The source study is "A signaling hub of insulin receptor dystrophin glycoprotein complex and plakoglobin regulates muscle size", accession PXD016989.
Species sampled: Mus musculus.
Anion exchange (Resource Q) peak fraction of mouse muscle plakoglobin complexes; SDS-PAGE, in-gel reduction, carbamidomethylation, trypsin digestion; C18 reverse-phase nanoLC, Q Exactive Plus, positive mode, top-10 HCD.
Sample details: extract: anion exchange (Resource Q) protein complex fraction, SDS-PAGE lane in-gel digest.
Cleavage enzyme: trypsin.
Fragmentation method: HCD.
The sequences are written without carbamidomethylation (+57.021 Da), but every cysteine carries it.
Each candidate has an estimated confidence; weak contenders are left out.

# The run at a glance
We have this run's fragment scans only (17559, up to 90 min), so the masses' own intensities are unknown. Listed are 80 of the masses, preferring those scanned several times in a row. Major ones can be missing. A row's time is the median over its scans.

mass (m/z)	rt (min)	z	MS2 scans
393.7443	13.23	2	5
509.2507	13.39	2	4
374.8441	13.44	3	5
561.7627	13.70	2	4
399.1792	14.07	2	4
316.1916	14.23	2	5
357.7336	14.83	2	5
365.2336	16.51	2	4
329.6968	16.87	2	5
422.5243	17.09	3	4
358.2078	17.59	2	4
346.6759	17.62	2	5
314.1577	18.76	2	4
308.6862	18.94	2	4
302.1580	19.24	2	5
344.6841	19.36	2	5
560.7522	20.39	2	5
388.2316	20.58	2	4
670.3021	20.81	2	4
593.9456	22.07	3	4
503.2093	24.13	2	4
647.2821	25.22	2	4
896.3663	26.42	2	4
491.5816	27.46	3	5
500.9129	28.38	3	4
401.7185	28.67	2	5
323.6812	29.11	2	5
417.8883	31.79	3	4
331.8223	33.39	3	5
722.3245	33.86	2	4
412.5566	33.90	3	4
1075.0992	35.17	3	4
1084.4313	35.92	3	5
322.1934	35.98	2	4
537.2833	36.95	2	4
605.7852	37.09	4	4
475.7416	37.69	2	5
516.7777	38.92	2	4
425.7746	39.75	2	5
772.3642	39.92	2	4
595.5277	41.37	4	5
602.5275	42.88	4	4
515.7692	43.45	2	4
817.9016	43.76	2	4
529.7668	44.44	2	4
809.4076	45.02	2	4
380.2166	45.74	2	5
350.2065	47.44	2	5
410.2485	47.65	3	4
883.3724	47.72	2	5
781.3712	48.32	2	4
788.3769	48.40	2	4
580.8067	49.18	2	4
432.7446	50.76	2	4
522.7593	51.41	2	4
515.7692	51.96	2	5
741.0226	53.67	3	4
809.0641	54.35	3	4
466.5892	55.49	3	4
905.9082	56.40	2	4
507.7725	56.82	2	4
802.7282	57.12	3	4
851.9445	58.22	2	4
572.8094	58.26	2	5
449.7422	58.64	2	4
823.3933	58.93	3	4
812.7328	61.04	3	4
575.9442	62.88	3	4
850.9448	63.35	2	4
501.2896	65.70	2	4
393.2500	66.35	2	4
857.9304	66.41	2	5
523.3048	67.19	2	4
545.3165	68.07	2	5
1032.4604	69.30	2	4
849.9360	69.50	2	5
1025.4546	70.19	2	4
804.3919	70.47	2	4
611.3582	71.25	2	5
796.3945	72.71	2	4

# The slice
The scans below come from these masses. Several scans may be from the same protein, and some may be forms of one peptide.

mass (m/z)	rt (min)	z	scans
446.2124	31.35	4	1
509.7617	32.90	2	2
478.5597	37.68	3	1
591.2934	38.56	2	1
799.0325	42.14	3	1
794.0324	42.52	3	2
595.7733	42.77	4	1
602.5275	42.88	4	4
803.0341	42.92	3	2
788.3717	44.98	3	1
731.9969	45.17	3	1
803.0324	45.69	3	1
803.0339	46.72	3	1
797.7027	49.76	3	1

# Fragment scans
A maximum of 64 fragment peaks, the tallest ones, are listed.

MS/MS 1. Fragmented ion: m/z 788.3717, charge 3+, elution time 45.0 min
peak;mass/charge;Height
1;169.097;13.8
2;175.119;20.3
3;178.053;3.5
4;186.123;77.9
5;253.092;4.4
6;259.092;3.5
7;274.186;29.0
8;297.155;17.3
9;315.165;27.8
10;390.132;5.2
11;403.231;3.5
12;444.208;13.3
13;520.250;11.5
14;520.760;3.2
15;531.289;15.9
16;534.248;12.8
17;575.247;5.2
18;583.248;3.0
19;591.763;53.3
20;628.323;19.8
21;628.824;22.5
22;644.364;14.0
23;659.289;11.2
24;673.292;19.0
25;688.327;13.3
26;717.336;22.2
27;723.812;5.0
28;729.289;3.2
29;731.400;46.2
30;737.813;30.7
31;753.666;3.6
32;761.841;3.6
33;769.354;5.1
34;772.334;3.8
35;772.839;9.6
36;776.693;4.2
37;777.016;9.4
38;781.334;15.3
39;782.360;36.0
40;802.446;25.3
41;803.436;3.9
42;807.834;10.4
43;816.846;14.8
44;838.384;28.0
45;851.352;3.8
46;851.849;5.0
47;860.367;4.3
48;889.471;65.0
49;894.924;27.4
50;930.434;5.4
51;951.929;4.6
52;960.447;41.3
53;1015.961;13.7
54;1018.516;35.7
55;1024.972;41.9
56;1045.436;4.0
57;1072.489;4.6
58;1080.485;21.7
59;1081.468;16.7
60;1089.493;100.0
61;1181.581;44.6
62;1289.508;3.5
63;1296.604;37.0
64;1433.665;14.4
Ion assignments: y1 (175.119), y2 (274.186), y3 (403.231), y4 (531.289), y5 (644.364), y6 (731.400), y7 (802.446), y8 (889.471), y9 (1018.516), y10 (1181.581), y11 (1296.604), y12 (1433.665), y12++ (717.336), y14++ (838.384), y15++ (894.924), y16++ (960.447), y17++ (1024.972), y18++ (1089.493), b2 (186.123), b3 (315.165), b4 (444.208), b5 (575.247), b6 (688.327), b8 (930.434), b9++ (534.248), b10++ (591.763), b11++ (673.292), b12++ (737.813), b13++ (781.334), b14++ (816.846), b15++ (860.367), y13-NH3++ (772.839), y16-NH3++ (951.929), y17-H2O++ (1015.961), y18-H2O++ (1080.485), b2-NH3 (169.097), b3-H2O (297.155), b10-NH3++ (583.248), b13-H2O++ (772.334), b14-H2O++ (807.834), b15-H2O++ (851.352), b15-NH3++ (851.849), p-H2O+++ (782.360), internal-HD (253.092), internal-EE (259.092), internal-EEM (390.132)
Proposed peptides:
* GKEEMLNQHDYESASLQEVR, confident, 99%

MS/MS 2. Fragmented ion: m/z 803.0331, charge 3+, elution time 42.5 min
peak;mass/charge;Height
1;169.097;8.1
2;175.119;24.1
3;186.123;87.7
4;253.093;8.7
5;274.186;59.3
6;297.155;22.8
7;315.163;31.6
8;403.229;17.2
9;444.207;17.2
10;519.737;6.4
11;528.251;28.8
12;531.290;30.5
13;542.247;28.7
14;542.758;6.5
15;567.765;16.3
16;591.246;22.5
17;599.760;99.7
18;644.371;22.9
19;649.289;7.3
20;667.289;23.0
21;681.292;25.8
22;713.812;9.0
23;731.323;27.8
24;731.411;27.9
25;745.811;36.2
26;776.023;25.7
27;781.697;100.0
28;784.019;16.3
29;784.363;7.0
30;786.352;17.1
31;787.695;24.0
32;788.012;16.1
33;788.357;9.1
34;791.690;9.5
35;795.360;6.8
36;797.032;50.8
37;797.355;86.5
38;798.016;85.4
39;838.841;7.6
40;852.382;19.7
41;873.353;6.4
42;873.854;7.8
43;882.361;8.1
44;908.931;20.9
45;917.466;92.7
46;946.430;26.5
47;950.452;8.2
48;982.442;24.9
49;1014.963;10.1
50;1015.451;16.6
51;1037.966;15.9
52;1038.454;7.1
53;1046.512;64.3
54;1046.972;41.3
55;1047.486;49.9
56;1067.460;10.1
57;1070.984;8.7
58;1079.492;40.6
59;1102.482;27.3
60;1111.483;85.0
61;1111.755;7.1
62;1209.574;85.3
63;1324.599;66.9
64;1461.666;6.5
Compared with scan 1, this peptide measures about 43.98 Da heavier. Recurring here: scan 1's b3, b4, y1, y2, y3, y4, y5 and y6. Moved by the same mass, divided by the ion's charge: that scan's b14++ to 838.841, b15++ to 882.361, y16++ to 982.442, y17++ to 1046.972, y18++ to 1111.483.
Ion assignments: y1 (175.119), y2 (274.186), y3 (403.229), y4 (531.290), y5 (644.371), y6 (731.411), y8 (917.466), y9 (1046.512), y10 (1209.574), y11 (1324.599), y12 (1461.666), y12++ (731.323), y13++ (795.360), y14++ (852.382), y15++ (908.931), y16++ (982.442), y17++ (1046.972), y18++ (1111.483), y19+++ (784.019), b2 (186.123), b3 (315.163), b4 (444.207), b5 (591.246), b8 (946.430), b9++ (542.247), b10++ (599.760), b11++ (681.292), b12++ (745.811), b14++ (838.841), b15++ (882.361), b18++ (1067.460), y13-H2O++ (786.352), y17-CH4SO++ (1014.963), y17-H2O++ (1037.966), y17-NH3++ (1038.454), y18-CH4SO++ (1079.492), y18-H2O++ (1102.482), b2-NH3 (169.097), b3-H2O (297.155), b15-H2O++ (873.353), b15-NH3++ (873.854), p-CH4SO+++ (781.697), p-H2O+++ (797.032), p-NH3+++ (797.355), internal-HD (253.093)
Proposed peptides:
* GKEEM[+15.9949]LNQHDYES[+27.9949]ASLQEVR, probable, 85%

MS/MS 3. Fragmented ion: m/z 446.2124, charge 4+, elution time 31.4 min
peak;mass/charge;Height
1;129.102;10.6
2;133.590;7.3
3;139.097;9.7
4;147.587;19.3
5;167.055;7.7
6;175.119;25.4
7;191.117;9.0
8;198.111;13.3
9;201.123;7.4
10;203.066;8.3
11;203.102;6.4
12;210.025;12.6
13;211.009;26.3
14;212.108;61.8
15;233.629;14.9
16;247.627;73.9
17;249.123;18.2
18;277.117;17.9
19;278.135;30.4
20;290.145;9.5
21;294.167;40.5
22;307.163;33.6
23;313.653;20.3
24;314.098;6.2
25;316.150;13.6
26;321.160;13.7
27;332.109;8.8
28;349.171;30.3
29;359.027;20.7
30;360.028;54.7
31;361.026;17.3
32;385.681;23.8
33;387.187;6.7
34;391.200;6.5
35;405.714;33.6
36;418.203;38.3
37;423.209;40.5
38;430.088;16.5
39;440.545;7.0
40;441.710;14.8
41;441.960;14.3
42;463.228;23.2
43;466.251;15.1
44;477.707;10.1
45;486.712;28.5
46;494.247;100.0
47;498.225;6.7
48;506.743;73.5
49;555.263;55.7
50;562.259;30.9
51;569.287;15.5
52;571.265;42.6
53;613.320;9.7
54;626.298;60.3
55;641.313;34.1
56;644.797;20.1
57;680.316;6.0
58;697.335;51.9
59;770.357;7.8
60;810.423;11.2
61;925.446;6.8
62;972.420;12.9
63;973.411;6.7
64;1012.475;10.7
Ion assignments: y1 (175.119), y2 (290.145), y3 (418.203), y4 (555.263), y4++ (278.135), y5 (626.298), y5++ (313.653), y6 (697.335), y6++ (349.171), y7 (810.423), y7++ (405.714), y8 (925.446), y8++ (463.228), y9 (1012.475), y9++ (506.743), y10++ (571.265), y11++ (644.797), y12++ (680.316), b2 (294.167), b2++ (147.587), b3 (423.209), b3++ (212.108), b4 (494.247), b4++ (247.627), b5 (641.313), b5++ (321.160), b6 (770.357), b6++ (385.681), b8 (972.420), b8++ (486.712), y9-NH3++ (498.225), y10-H2O++ (562.259), b3-H2O++ (203.102), b8-H2O++ (477.707), a4 (466.251), a5 (613.320), p-H2O++++ (441.710), p-NH3++++ (441.960), internal-SD (203.066), internal-FE-CO (249.123), internal-FE (277.117), internal-ESD-H2O (314.098), internal-SDL (316.150), internal-ESD (332.109), internal-SDLA (387.187)
Proposed peptides:
* RHEAFESDLAAHQDR, confident, 99%

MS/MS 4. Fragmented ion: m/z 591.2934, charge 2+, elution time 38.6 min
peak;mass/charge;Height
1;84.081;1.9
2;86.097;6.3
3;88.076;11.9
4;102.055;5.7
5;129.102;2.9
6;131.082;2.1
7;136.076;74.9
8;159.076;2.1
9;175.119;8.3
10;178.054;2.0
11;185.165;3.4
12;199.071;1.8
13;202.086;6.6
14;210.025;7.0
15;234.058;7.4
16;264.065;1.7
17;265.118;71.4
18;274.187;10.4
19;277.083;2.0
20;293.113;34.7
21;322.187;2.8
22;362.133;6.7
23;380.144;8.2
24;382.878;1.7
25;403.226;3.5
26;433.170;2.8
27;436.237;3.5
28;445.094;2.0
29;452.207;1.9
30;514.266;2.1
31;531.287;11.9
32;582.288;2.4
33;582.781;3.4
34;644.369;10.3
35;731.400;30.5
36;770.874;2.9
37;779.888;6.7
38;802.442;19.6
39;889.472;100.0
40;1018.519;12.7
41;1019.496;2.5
Relative to scan 1, the neutral mass is about 1181.52 Da lighter. Shared peaks include that scan's y2, y3, y4, y5, y6, y7, y8 and y9.
Ion assignments: y1 (175.119), y2 (274.187), y3 (403.226), y4 (531.287), y5 (644.369), y6 (731.400), y7 (802.442), y8 (889.472), y9 (1018.519), b2 (293.113), b3 (380.144), y4-NH3 (514.266), y8-H2O++ (436.237), b3-H2O (362.133), b4-H2O (433.170), a2 (265.118), p-H2O++ (582.288), p-NH3++ (582.781), internal-SA-CO (131.082), internal-SA (159.076), imm(L/I) (86.097), imm(E) (102.055), imm(Y) (136.076)
Proposed peptides:
* YESASLQEVR, confident, 99%

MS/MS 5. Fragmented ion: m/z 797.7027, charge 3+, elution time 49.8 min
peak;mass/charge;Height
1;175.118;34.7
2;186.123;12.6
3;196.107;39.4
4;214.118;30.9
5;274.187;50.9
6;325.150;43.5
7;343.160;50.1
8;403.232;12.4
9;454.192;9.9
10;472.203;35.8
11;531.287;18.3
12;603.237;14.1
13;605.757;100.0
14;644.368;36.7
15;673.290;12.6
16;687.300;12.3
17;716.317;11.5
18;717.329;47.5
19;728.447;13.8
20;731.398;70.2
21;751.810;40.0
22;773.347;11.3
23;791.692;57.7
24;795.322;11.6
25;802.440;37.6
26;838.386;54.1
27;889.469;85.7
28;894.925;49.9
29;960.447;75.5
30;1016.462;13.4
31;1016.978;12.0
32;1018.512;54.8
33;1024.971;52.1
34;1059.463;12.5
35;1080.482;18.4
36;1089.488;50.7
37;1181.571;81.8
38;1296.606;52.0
Against scan 2, the neutral mass is about 15.99 Da lighter. The peaks in common include that scan's y1, y2, y3, y4, y5 and y6. Shifted by that mass, divided by the ion's charge: scan 2's b18++ to 1059.463.
Ion assignments: y1 (175.118), y2 (274.187), y3 (403.232), y4 (531.287), y5 (644.368), y6 (731.398), y7 (802.440), y8 (889.469), y9 (1018.512), y10 (1181.571), y11 (1296.606), y12++ (717.329), y14++ (838.386), y15++ (894.925), y16++ (960.447), y17++ (1024.971), y18++ (1089.488), b2 (214.118), b3 (343.160), b4 (472.203), b5 (603.237), b6 (716.317), b10++ (605.757), b11++ (687.300), b12++ (751.810), b13++ (795.322), b18++ (1059.463), y17-NH3++ (1016.462), y18-H2O++ (1080.482), b2-H2O (196.107), b3-H2O (325.150), b4-H2O (454.192), a2 (186.123), p-H2O+++ (791.692)
Proposed peptides:
* [+27.9949]-GKEEMLNQHDYESASLQEVR, probable, 85%

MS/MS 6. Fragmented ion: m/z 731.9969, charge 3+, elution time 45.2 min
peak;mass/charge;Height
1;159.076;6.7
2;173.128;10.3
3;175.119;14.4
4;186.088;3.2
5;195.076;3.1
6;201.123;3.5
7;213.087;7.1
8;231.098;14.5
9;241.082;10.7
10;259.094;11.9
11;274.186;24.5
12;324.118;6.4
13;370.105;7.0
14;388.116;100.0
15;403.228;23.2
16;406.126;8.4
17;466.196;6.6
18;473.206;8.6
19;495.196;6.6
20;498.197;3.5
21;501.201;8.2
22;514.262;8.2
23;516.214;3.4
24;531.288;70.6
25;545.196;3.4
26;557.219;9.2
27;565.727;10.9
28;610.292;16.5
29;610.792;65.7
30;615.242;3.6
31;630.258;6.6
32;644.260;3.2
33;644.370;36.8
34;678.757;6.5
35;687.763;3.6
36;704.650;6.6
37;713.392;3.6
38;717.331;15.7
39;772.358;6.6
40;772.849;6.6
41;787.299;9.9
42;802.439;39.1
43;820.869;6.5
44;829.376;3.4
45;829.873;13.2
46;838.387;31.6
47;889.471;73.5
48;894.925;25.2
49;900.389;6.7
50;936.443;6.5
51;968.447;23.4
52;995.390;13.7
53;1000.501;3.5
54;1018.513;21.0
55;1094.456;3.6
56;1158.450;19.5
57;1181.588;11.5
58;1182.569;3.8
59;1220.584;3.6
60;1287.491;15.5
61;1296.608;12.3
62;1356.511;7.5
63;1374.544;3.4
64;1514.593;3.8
Against scan 1, the neutral mass is about 169.12 Da lighter. Recurring here: scan 1's y7, y8, y9, y10, y11, y12++, y14++ and y15++. Shifted by that mass: scan 1's b5 to 406.126 (b3 here).
Ion assignments: y1 (175.119), y2 (274.186), y3 (403.228), y4 (531.288), y5 (644.370), y7 (802.439), y8 (889.471), y9 (1018.513), y10 (1181.588), y11 (1296.608), y12++ (717.331), y14++ (838.387), y15++ (894.925), y16++ (968.447), b2 (259.094), b3 (406.126), y4-NH3 (514.262), y6-H2O (713.392), y9-H2O (1000.501), y13-H2O++ (772.358), y13-NH3++ (772.849), y14-H2O++ (829.376), y14-NH3++ (829.873), y16-CH4SO++ (936.443), b2-H2O (241.082), b3-H2O (388.116), b4-H2O (501.201), b5-H2O (615.242), b8-H2O (995.390), b8-H2O++ (498.197), b9-H2O (1158.450), b10-H2O (1287.491), b11-H2O++ (687.763), a2 (231.098), internal-SA (159.076), internal-SL-CO (173.128), internal-SL (201.123), internal-NQHD (495.196), internal-HDYE (545.196)
Proposed peptides:
* EEM[+15.9949]LNQHDYESASLQEVR, confident, 99%

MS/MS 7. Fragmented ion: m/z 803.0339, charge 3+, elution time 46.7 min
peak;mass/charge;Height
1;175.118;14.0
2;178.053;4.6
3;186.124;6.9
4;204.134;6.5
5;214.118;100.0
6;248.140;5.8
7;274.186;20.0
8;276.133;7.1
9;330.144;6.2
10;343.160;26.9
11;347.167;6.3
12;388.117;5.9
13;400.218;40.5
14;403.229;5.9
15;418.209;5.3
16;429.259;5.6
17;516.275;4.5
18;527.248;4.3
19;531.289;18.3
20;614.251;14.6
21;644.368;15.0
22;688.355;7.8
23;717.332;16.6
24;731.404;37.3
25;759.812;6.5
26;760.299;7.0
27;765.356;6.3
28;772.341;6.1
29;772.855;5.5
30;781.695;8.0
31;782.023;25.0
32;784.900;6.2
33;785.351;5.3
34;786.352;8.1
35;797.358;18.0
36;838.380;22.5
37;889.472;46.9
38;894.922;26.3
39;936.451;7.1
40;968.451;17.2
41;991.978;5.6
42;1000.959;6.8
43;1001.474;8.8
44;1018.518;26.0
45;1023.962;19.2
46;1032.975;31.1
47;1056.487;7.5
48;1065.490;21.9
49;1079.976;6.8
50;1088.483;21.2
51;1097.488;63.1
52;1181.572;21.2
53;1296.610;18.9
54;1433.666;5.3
The same precursor as scan 2, but 4 min later. A modification may sit on another residue here, which would move the fragments between the two sites. Recurring here: scan 2's y1, y2, y3, y4, y5 and y6.
Ion assignments: y1 (175.118), y2 (274.186), y3 (403.229), y4 (531.289), y5 (644.368), y6 (731.404), y8 (889.472), y9 (1018.518), y10 (1181.572), y11 (1296.610), y12 (1433.666), y12++ (717.332), y14++ (838.380), y15++ (894.922), y16++ (968.451), y17++ (1032.975), y18++ (1097.488), b2 (214.118), b3 (343.160), b12++ (759.812), y9-NH3 (1001.474), y13-NH3++ (772.855), y16-CH4SO++ (936.451), y17-H2O++ (1023.962), y18-CH4SO++ (1065.490), y18-H2O++ (1088.483), a2 (186.124), p-CH4SO+++ (781.695), p-NH3+++ (797.358), internal-ASLQ (400.218)
Proposed peptides:
* GK[+27.9949]EEM[+15.9949]LNQHDYESASLQEVR, likely, 70%
* [+27.9949]-GKEEM[+15.9949]LNQHDYESASLQEVR, unlikely, 20%
Same sequence; the site is what is uncertain.

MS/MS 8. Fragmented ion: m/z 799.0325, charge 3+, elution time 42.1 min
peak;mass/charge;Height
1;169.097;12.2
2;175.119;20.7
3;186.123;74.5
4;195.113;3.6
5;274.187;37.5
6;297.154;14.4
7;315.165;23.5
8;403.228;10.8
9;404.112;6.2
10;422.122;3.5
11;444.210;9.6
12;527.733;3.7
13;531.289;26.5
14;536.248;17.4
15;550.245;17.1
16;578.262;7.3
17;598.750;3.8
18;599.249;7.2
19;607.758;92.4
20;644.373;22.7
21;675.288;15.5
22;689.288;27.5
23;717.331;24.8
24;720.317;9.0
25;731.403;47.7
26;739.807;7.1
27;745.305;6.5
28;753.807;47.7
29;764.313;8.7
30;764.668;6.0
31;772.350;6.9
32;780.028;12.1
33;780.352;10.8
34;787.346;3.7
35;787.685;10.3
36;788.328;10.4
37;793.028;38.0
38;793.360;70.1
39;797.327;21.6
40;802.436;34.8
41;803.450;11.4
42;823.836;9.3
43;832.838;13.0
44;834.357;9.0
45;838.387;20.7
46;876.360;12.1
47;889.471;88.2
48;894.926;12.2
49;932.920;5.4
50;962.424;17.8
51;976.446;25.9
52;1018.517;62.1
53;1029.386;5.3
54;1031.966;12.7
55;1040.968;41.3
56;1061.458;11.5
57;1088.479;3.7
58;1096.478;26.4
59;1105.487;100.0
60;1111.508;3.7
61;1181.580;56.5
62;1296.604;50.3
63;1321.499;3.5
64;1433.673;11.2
Compared with scan 1, this peptide measures about 31.98 Da heavier. The peaks in common include that scan's y8, y9, y10, y11, y12, y12++, y14++ and y15++. Shifted by that mass, divided by the ion's charge: that scan's b6 to 720.317, b8 to 962.424, b9++ to 550.245, b10++ to 607.758, b11++ to 689.288.
Ion assignments: y1 (175.119), y2 (274.187), y3 (403.228), y4 (531.289), y5 (644.373), y6 (731.403), y7 (802.436), y8 (889.471), y9 (1018.517), y10 (1181.580), y11 (1296.604), y12 (1433.673), y12++ (717.331), y14++ (838.387), y15++ (894.926), y16++ (976.446), y17++ (1040.968), y18++ (1105.487), y19+++ (780.028), b2 (186.123), b3 (315.165), b4 (444.210), b6 (720.317), b7 (834.357), b8 (962.424), b9++ (550.245), b10++ (607.758), b11++ (689.288), b12++ (753.807), b13++ (797.327), b14++ (832.838), b15++ (876.360), b18++ (1061.458), y13-H2O++ (772.350), y17-H2O++ (1031.966), y18-H2O++ (1096.478), b2-NH3 (169.097), b3-H2O (297.154), b10-H2O++ (598.750), b10-NH3++ (599.249), b12-NH3++ (745.305), b13-H2O++ (788.328), b14-H2O++ (823.836), p-H2O+++ (793.028), p-NH3+++ (793.360), internal-EEM[+31.9898]-H2O (404.112), internal-EEM[+31.9898] (422.122)
Proposed peptides:
* GKEEM[+31.9898]LNQHDYESASLQEVR, probable, 90%

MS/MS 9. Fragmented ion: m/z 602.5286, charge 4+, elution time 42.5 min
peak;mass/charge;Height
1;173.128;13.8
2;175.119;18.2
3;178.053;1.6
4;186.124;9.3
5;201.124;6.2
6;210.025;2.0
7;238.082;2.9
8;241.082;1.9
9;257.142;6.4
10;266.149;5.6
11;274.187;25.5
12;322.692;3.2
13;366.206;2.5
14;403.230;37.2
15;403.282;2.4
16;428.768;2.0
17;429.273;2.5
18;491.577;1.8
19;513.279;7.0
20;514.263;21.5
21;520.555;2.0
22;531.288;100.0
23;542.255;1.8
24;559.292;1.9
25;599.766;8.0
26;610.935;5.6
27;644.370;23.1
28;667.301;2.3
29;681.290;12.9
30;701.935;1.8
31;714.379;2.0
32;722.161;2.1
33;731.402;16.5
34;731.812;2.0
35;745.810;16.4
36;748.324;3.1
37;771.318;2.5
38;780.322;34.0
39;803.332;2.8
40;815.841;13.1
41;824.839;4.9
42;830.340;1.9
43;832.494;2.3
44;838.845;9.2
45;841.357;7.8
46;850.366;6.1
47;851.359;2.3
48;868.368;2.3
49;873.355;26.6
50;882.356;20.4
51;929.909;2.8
The same neutral mass as scan 2, at another charge and at about the same time. Recurring here: scan 2's b14++, b15++, y1, y2, y3, y4, y5 and y6.
Ion assignments: y1 (175.119), y2 (274.187), y3 (403.230), y4 (531.288), y4++ (266.149), y5 (644.370), y5++ (322.692), y6 (731.402), y6++ (366.206), b2 (186.124), b9++ (542.255), b10++ (599.766), b11++ (681.290), b12++ (745.810), b13++ (803.332), b14++ (838.845), b15++ (882.356), y4-H2O (513.279), y4-NH3 (514.263), y4-H2O++ (257.142), y6-NH3 (714.379), b14-NH3++ (830.340), b15-H2O++ (873.355), b16-H2O++ (929.909), internal-SL-CO (173.128), internal-SL (201.124)
Proposed peptides:
* GKEEM[+15.9949]LNQHDYES[+27.9949]ASLQEVR, probable, 85%
* GKEEMLNQH[+15.9949]DYES[+27.9949]ASLQEVR, unlikely, 5%
Same sequence; the site is what is uncertain.

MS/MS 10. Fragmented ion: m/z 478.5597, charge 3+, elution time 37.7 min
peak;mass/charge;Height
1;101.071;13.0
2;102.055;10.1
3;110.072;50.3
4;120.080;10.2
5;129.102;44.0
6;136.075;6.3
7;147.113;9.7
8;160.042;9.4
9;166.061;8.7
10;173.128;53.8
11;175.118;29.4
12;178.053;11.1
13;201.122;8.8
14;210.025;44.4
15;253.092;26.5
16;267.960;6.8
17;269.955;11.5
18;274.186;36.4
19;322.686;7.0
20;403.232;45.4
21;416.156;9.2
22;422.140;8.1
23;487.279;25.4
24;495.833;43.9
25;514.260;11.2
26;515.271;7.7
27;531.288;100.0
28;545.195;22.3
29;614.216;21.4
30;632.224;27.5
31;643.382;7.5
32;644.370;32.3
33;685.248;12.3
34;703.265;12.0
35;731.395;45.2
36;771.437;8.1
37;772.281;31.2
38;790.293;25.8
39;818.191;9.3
Against scan 4, the neutral mass is about 252.09 Da heavier. Shared peaks include scan 4's y1, y2, y3, y4, y5 and y6. Shifted by that mass: that scan's b2 to 545.195 (b4 here), b3 to 632.224 (b5 here).
Ion assignments: y1 (175.118), y2 (274.186), y3 (403.232), y4 (531.288), y5 (644.370), y5++ (322.686), y6 (731.395), b2 (253.092), b3 (416.156), b4 (545.195), b5 (632.224), b6 (703.265), b7 (790.293), y4-NH3 (514.260), b5-H2O (614.216), b6-H2O (685.248), b7-H2O (772.281), internal-SL-CO (173.128), internal-SL (201.122), imm(Q) (101.071), imm(E) (102.055), imm(H) (110.072), imm(Y) (136.075)
Proposed peptides:
* HDYESASLQEVR, confident, 99%

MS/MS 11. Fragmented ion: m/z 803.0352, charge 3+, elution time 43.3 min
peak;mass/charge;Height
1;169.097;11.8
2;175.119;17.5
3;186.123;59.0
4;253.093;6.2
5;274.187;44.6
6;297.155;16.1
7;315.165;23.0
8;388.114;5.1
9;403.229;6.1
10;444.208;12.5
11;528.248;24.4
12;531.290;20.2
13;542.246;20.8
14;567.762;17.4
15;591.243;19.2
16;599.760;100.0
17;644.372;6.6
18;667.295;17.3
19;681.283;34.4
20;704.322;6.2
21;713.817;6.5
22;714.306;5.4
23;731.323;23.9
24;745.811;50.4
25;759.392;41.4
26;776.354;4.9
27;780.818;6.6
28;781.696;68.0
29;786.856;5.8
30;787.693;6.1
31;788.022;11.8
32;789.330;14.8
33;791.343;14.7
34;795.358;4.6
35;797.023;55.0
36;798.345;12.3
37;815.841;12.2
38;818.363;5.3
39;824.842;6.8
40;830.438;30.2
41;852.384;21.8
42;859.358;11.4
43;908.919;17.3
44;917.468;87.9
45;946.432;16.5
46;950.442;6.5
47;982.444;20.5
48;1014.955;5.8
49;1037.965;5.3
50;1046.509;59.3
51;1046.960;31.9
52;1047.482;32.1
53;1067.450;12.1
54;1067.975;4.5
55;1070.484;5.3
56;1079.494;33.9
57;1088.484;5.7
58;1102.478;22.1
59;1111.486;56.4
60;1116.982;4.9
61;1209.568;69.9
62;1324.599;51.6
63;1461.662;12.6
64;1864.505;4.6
Same neutral mass as scan 9, in a different charge state. A modification may sit on another residue here, which would move the fragments between the two sites. The peaks in common include that scan's b10++, b11++, b12++, y1, y2, y3, y4 and y5.
Ion assignments: y1 (175.119), y2 (274.187), y3 (403.229), y4 (531.290), y5 (644.372), y6 (759.392), y7 (830.438), y8 (917.468), y9 (1046.509), y10 (1209.568), y11 (1324.599), y12 (1461.662), y12++ (731.323), y13++ (795.358), y14++ (852.384), y15++ (908.919), y16++ (982.444), y17++ (1046.960), y18++ (1111.486), b2 (186.123), b3 (315.165), b4 (444.208), b5 (591.243), b6 (704.322), b7 (818.363), b8 (946.432), b9++ (542.246), b10++ (599.760), b11++ (681.283), b12++ (745.811), b13++ (789.330), b14++ (824.842), b18++ (1067.450), b19++ (1116.982), y13-NH3++ (786.856), y16-CH4SO++ (950.442), y17-H2O++ (1037.965), y18-H2O++ (1102.478), b2-NH3 (169.097), b3-H2O (297.155), b13-NH3++ (780.818), b14-H2O++ (815.841), p-CH4SO+++ (781.696), p-H2O+++ (797.023), internal-HD (253.093)
Proposed peptides:
* GKEEM[+15.9949]LNQHDYESAS[+27.9949]LQEVR, probable, 90%

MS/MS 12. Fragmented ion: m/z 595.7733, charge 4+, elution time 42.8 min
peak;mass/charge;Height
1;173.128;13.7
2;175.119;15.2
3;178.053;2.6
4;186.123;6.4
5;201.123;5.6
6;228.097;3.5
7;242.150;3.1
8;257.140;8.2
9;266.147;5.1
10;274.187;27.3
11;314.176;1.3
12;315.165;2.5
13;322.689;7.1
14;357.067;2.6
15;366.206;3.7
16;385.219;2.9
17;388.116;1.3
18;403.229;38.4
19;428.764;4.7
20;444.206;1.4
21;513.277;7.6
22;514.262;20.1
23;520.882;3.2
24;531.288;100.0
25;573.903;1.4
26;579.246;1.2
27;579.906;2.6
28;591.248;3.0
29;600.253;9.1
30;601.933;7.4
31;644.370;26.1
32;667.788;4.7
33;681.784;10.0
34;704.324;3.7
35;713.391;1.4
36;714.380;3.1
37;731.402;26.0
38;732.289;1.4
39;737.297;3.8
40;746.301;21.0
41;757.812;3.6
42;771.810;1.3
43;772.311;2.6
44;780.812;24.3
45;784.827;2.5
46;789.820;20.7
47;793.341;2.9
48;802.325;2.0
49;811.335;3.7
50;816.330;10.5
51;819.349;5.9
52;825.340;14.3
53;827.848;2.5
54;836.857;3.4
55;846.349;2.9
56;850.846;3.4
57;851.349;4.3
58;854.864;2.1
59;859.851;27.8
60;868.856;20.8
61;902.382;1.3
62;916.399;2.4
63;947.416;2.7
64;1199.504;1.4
Against scan 1, the neutral mass is about 16.97 Da heavier. Shared peaks include that scan's b3, b4, y1, y2, y3, y4, y5 and y6. Moved by the same mass, divided by the ion's charge: scan 1's b8 to 947.416, b10++ to 600.253, b11++ to 681.784, b12++ to 746.301, b13++ to 789.820.
Ion assignments: y1 (175.119), y2 (274.187), y3 (403.229), y4 (531.288), y4++ (266.147), y5 (644.370), y5++ (322.689), y6 (731.402), y6++ (366.206), b2 (186.123), b3 (315.165), b4 (444.206), b5 (591.248), b6 (704.324), b7 (819.349), b8 (947.416), b10 (1199.504), b10++ (600.253), b11++ (681.784), b12++ (746.301), b13++ (789.820), b14++ (825.340), b15++ (868.856), y3-H2O (385.219), y4-H2O (513.277), y4-NH3 (514.262), y4-H2O++ (257.140), y5-NH3++ (314.176), y6-H2O (713.391), y6-NH3 (714.380), b7-NH3 (802.325), b12-H2O++ (737.297), b13-H2O++ (780.812), b14-H2O++ (816.330), b15-H2O++ (859.851), b16-H2O++ (916.399), internal-SL-CO (173.128), internal-SL (201.123), internal-LQ (242.150)
Proposed peptides:
* GKEEM[+15.9949]LN[+0.9840]QHDYESASLQEVR, probable, 95%

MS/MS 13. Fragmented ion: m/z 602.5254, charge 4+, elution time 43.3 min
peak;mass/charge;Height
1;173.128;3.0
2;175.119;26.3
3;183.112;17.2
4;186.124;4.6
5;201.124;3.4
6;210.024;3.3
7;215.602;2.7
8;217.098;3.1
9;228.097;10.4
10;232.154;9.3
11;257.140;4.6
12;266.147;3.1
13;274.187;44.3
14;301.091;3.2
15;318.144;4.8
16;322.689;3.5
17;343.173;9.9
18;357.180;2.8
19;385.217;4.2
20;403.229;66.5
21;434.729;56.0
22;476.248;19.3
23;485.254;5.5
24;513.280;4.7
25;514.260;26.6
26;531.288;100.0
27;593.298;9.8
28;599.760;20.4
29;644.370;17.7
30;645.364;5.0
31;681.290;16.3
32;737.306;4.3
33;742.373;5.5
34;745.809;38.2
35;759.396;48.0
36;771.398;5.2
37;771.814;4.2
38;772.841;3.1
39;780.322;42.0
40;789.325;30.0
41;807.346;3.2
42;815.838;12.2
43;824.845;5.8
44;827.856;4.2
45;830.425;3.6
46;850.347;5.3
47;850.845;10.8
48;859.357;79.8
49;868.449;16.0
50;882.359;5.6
Same neutral mass as scan 2, in a different charge state. A modification may sit on another residue here, which would move the fragments between the two sites. Shared peaks include that scan's b11++, b12++, b15++, y1, y2, y3, y4 and y5.
Ion assignments: y1 (175.119), y2 (274.187), y3 (403.229), y4 (531.288), y4++ (266.147), y5 (644.370), y5++ (322.689), y6 (759.396), y7 (830.425), b2 (186.124), b10++ (599.760), b11++ (681.290), b12++ (745.809), b13++ (789.325), b14++ (824.845), b15++ (882.359), y3-H2O (385.217), y4-H2O (513.280), y4-NH3 (514.260), y4-H2O++ (257.140), y6-NH3 (742.373), b12-NH3++ (737.306), b13-H2O++ (780.322), b14-H2O++ (815.838)
Proposed peptides:
* GKEEM[+15.9949]LNQHDYESAS[+27.9949]LQEVR, probable, 85%

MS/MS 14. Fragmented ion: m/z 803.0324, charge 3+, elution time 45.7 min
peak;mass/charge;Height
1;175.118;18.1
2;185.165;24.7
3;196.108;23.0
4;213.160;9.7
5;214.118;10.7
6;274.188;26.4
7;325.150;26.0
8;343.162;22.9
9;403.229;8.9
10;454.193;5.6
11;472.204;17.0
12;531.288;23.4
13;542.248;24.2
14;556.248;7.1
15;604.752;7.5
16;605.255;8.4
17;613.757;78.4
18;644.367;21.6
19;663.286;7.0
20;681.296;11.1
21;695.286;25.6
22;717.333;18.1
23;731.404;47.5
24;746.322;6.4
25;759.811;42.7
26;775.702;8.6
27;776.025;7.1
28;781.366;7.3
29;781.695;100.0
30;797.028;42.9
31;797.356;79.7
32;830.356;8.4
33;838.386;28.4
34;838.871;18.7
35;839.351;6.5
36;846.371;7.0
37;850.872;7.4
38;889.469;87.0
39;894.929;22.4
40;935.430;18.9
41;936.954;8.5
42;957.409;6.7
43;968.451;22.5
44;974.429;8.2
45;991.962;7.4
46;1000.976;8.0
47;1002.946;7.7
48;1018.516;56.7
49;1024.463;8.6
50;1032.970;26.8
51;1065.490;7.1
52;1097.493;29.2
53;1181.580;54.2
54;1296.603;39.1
Same precursor as scan 2, but 3 min later. A modification may sit on another residue here, which would move the fragments between the two sites. Recurring here: scan 2's y1, y2, y3, y4, y5 and y6.
Ion assignments: y1 (175.118), y2 (274.188), y3 (403.229), y4 (531.288), y5 (644.367), y6 (731.404), y8 (889.469), y9 (1018.516), y10 (1181.580), y11 (1296.603), y12++ (717.333), y13++ (781.366), y14++ (838.386), y15++ (894.929), y16++ (968.451), y17++ (1032.970), y18++ (1097.493), b2 (214.118), b3 (343.162), b4 (472.204), b7 (846.371), b8 (974.429), b9++ (556.248), b10++ (613.757), b11++ (695.286), b12++ (759.811), b17++ (1002.946), y17-NH3++ (1024.463), y18-CH4SO++ (1065.490), b2-H2O (196.108), b3-H2O (325.150), b4-H2O (454.193), b8-NH3 (957.409), b10-H2O++ (604.752), b10-NH3++ (605.255), p-CH4SO+++ (781.695), p-H2O+++ (797.028), p-NH3+++ (797.356)
Proposed peptides:
* [+27.9949]-GKEEM[+15.9949]LNQHDYESASLQEVR, probable, 85%

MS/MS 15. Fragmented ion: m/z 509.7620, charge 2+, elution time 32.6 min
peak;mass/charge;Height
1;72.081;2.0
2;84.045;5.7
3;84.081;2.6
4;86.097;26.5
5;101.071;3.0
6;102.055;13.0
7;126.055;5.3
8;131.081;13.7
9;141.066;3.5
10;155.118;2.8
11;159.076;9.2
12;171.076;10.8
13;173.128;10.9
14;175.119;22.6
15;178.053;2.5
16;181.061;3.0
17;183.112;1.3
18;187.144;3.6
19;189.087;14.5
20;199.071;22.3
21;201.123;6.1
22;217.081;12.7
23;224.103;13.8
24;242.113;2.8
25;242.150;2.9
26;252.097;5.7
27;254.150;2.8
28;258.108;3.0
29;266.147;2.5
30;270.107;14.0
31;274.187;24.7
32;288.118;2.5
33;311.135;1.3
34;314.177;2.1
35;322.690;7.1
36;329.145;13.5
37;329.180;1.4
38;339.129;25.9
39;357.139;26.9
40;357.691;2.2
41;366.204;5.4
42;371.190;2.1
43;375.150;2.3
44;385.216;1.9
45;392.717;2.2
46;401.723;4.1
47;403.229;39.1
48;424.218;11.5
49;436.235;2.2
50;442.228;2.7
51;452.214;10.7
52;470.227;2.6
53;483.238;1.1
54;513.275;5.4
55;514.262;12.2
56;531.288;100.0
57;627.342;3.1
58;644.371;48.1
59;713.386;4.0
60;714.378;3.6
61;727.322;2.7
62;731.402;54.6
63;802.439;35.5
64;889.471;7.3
Against scan 4, this peptide measures about 163.06 Da lighter. Recurring here: that scan's y1, y2, y3, y4, y5, y6, y7 and y8. Moved by the same mass: scan 4's b3 to 217.081 (b2 here).
Ion assignments: y1 (175.119), y2 (274.187), y3 (403.229), y4 (531.288), y4++ (266.147), y5 (644.371), y5++ (322.690), y6 (731.402), y6++ (366.204), y7 (802.439), y7++ (401.723), y8 (889.471), b2 (217.081), b3 (288.118), b4 (375.150), y3-H2O (385.216), y4-H2O (513.275), y4-NH3 (514.262), y5-NH3 (627.342), y5-NH3++ (314.177), y6-H2O (713.386), y6-NH3 (714.378), y6-NH3++ (357.691), y7-H2O++ (392.717), y8-H2O++ (436.235), b2-H2O (199.071), b3-H2O (270.107), b4-H2O (357.139), b5-H2O (470.227), b7-H2O (727.322), a1 (102.055), a2 (189.087), internal-SA-CO (131.081), internal-SA-H2O (141.066), internal-SA (159.076), internal-SL-CO (173.128), internal-SL-H2O (183.112), internal-SL (201.123), internal-LQ (242.150), internal-QE (258.108), internal-SLQ (329.180), internal-LQE (371.190), imm(V) (72.081), imm(E-H2O) (84.045), imm(L/I) (86.097), imm(Q) (101.071)
Proposed peptides:
* ESASLQEVR, confident, 99%

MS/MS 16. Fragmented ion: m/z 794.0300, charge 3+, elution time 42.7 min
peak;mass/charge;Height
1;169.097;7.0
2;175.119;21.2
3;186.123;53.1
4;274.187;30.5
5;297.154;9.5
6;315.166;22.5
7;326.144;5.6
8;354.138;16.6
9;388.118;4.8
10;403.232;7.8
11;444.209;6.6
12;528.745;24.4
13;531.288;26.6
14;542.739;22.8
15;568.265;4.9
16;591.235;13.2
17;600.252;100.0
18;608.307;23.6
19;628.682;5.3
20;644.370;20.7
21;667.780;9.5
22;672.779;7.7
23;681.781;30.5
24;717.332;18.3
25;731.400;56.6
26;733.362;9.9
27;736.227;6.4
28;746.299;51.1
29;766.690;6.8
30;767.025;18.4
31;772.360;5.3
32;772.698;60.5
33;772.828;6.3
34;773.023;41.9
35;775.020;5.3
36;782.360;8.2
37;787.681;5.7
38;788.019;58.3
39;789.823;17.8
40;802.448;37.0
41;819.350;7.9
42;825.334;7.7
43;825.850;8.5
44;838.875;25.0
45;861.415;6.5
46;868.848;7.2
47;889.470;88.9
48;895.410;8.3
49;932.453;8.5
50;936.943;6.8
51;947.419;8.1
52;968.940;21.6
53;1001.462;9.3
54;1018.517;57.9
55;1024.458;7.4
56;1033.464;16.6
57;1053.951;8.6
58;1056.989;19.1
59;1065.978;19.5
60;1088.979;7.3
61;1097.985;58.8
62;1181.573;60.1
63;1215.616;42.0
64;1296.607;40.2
Same neutral mass as scan 12, at another charge and at about the same time. Shared peaks include that scan's b14++, b15++, y1, y2, y3, y4, y5 and y6.
Ion assignments: y1 (175.119), y2 (274.187), y3 (403.232), y4 (531.288), y5 (644.370), y6 (731.400), y7 (802.448), y8 (889.470), y9 (1018.517), y10 (1181.573), y11 (1296.607), y12++ (717.332), y14++ (838.875), y15++ (895.410), y16++ (968.940), y17++ (1033.464), y18++ (1097.985), y19+++ (775.020), b2 (186.123), b3 (315.166), b4 (444.209), b5 (591.235), b7 (819.350), b8 (947.419), b9++ (542.739), b10++ (600.252), b11++ (681.781), b12++ (746.299), b13++ (789.823), b14++ (825.334), b15++ (868.848), b18++ (1053.951), y13-H2O++ (772.360), y16-CH4SO++ (936.943), y17-CH4SO++ (1001.462), y17-H2O++ (1024.458), y18-CH4SO++ (1065.978), y18-H2O++ (1088.979), b2-NH3 (169.097), b3-H2O (297.154), b11-H2O++ (672.779), p-CH4SO+++ (772.698), p-H2O+++ (788.019)
Proposed peptides:
* GKEEM[+15.9949]LN[+0.9840]QHDYESASLQEVR, probable, 90%
* GKEEM[+15.9949]LNQ[+0.9840]HDYESASLQEVR, unlikely, 10%
Same sequence; the site is what is uncertain.

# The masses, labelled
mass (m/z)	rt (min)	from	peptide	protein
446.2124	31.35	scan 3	RHEAFESDLAAHQDR	Actn3
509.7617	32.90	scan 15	ESASLQEVR	Actn3
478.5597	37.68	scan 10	HDYESASLQEVR	Actn3
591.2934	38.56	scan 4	YESASLQEVR	Actn3
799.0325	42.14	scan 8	GKEEM[+31.9898]LNQHDYESASLQEVR	Actn3
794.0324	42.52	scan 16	GKEEM[+15.9949]LN[+0.9840]QHDYESASLQEVR (site uncertain)	Actn3
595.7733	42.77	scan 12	GKEEM[+15.9949]LN[+0.9840]QHDYESASLQEVR	Actn3
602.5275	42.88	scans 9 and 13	GKEEM[+15.9949]LNQHDYESAS[+27.9949]LQEVR	Actn3
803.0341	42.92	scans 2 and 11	GKEEM[+15.9949]LNQHDYESAS[+27.9949]LQEVR	Actn3
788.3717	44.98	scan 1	GKEEMLNQHDYESASLQEVR	Actn3
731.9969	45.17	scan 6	EEM[+15.9949]LNQHDYESASLQEVR	Actn3
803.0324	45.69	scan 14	[+27.9949]-GKEEM[+15.9949]LNQHDYESASLQEVR	Actn3
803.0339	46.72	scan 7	GK[+27.9949]EEM[+15.9949]LNQHDYESASLQEVR (site uncertain)	Actn3
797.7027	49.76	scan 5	[+27.9949]-GKEEMLNQHDYESASLQEVR	Actn3

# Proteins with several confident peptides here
- Scans 1, 2, 3, 4, 5, 6, 7, 8, 9, 10, 11, 12, 13, 14, 15 and 16: 6 peptides of Alpha-actinin-3 (Actn3, O88990). These scans cover residues 425-444 and 449-463 of its 900 residues.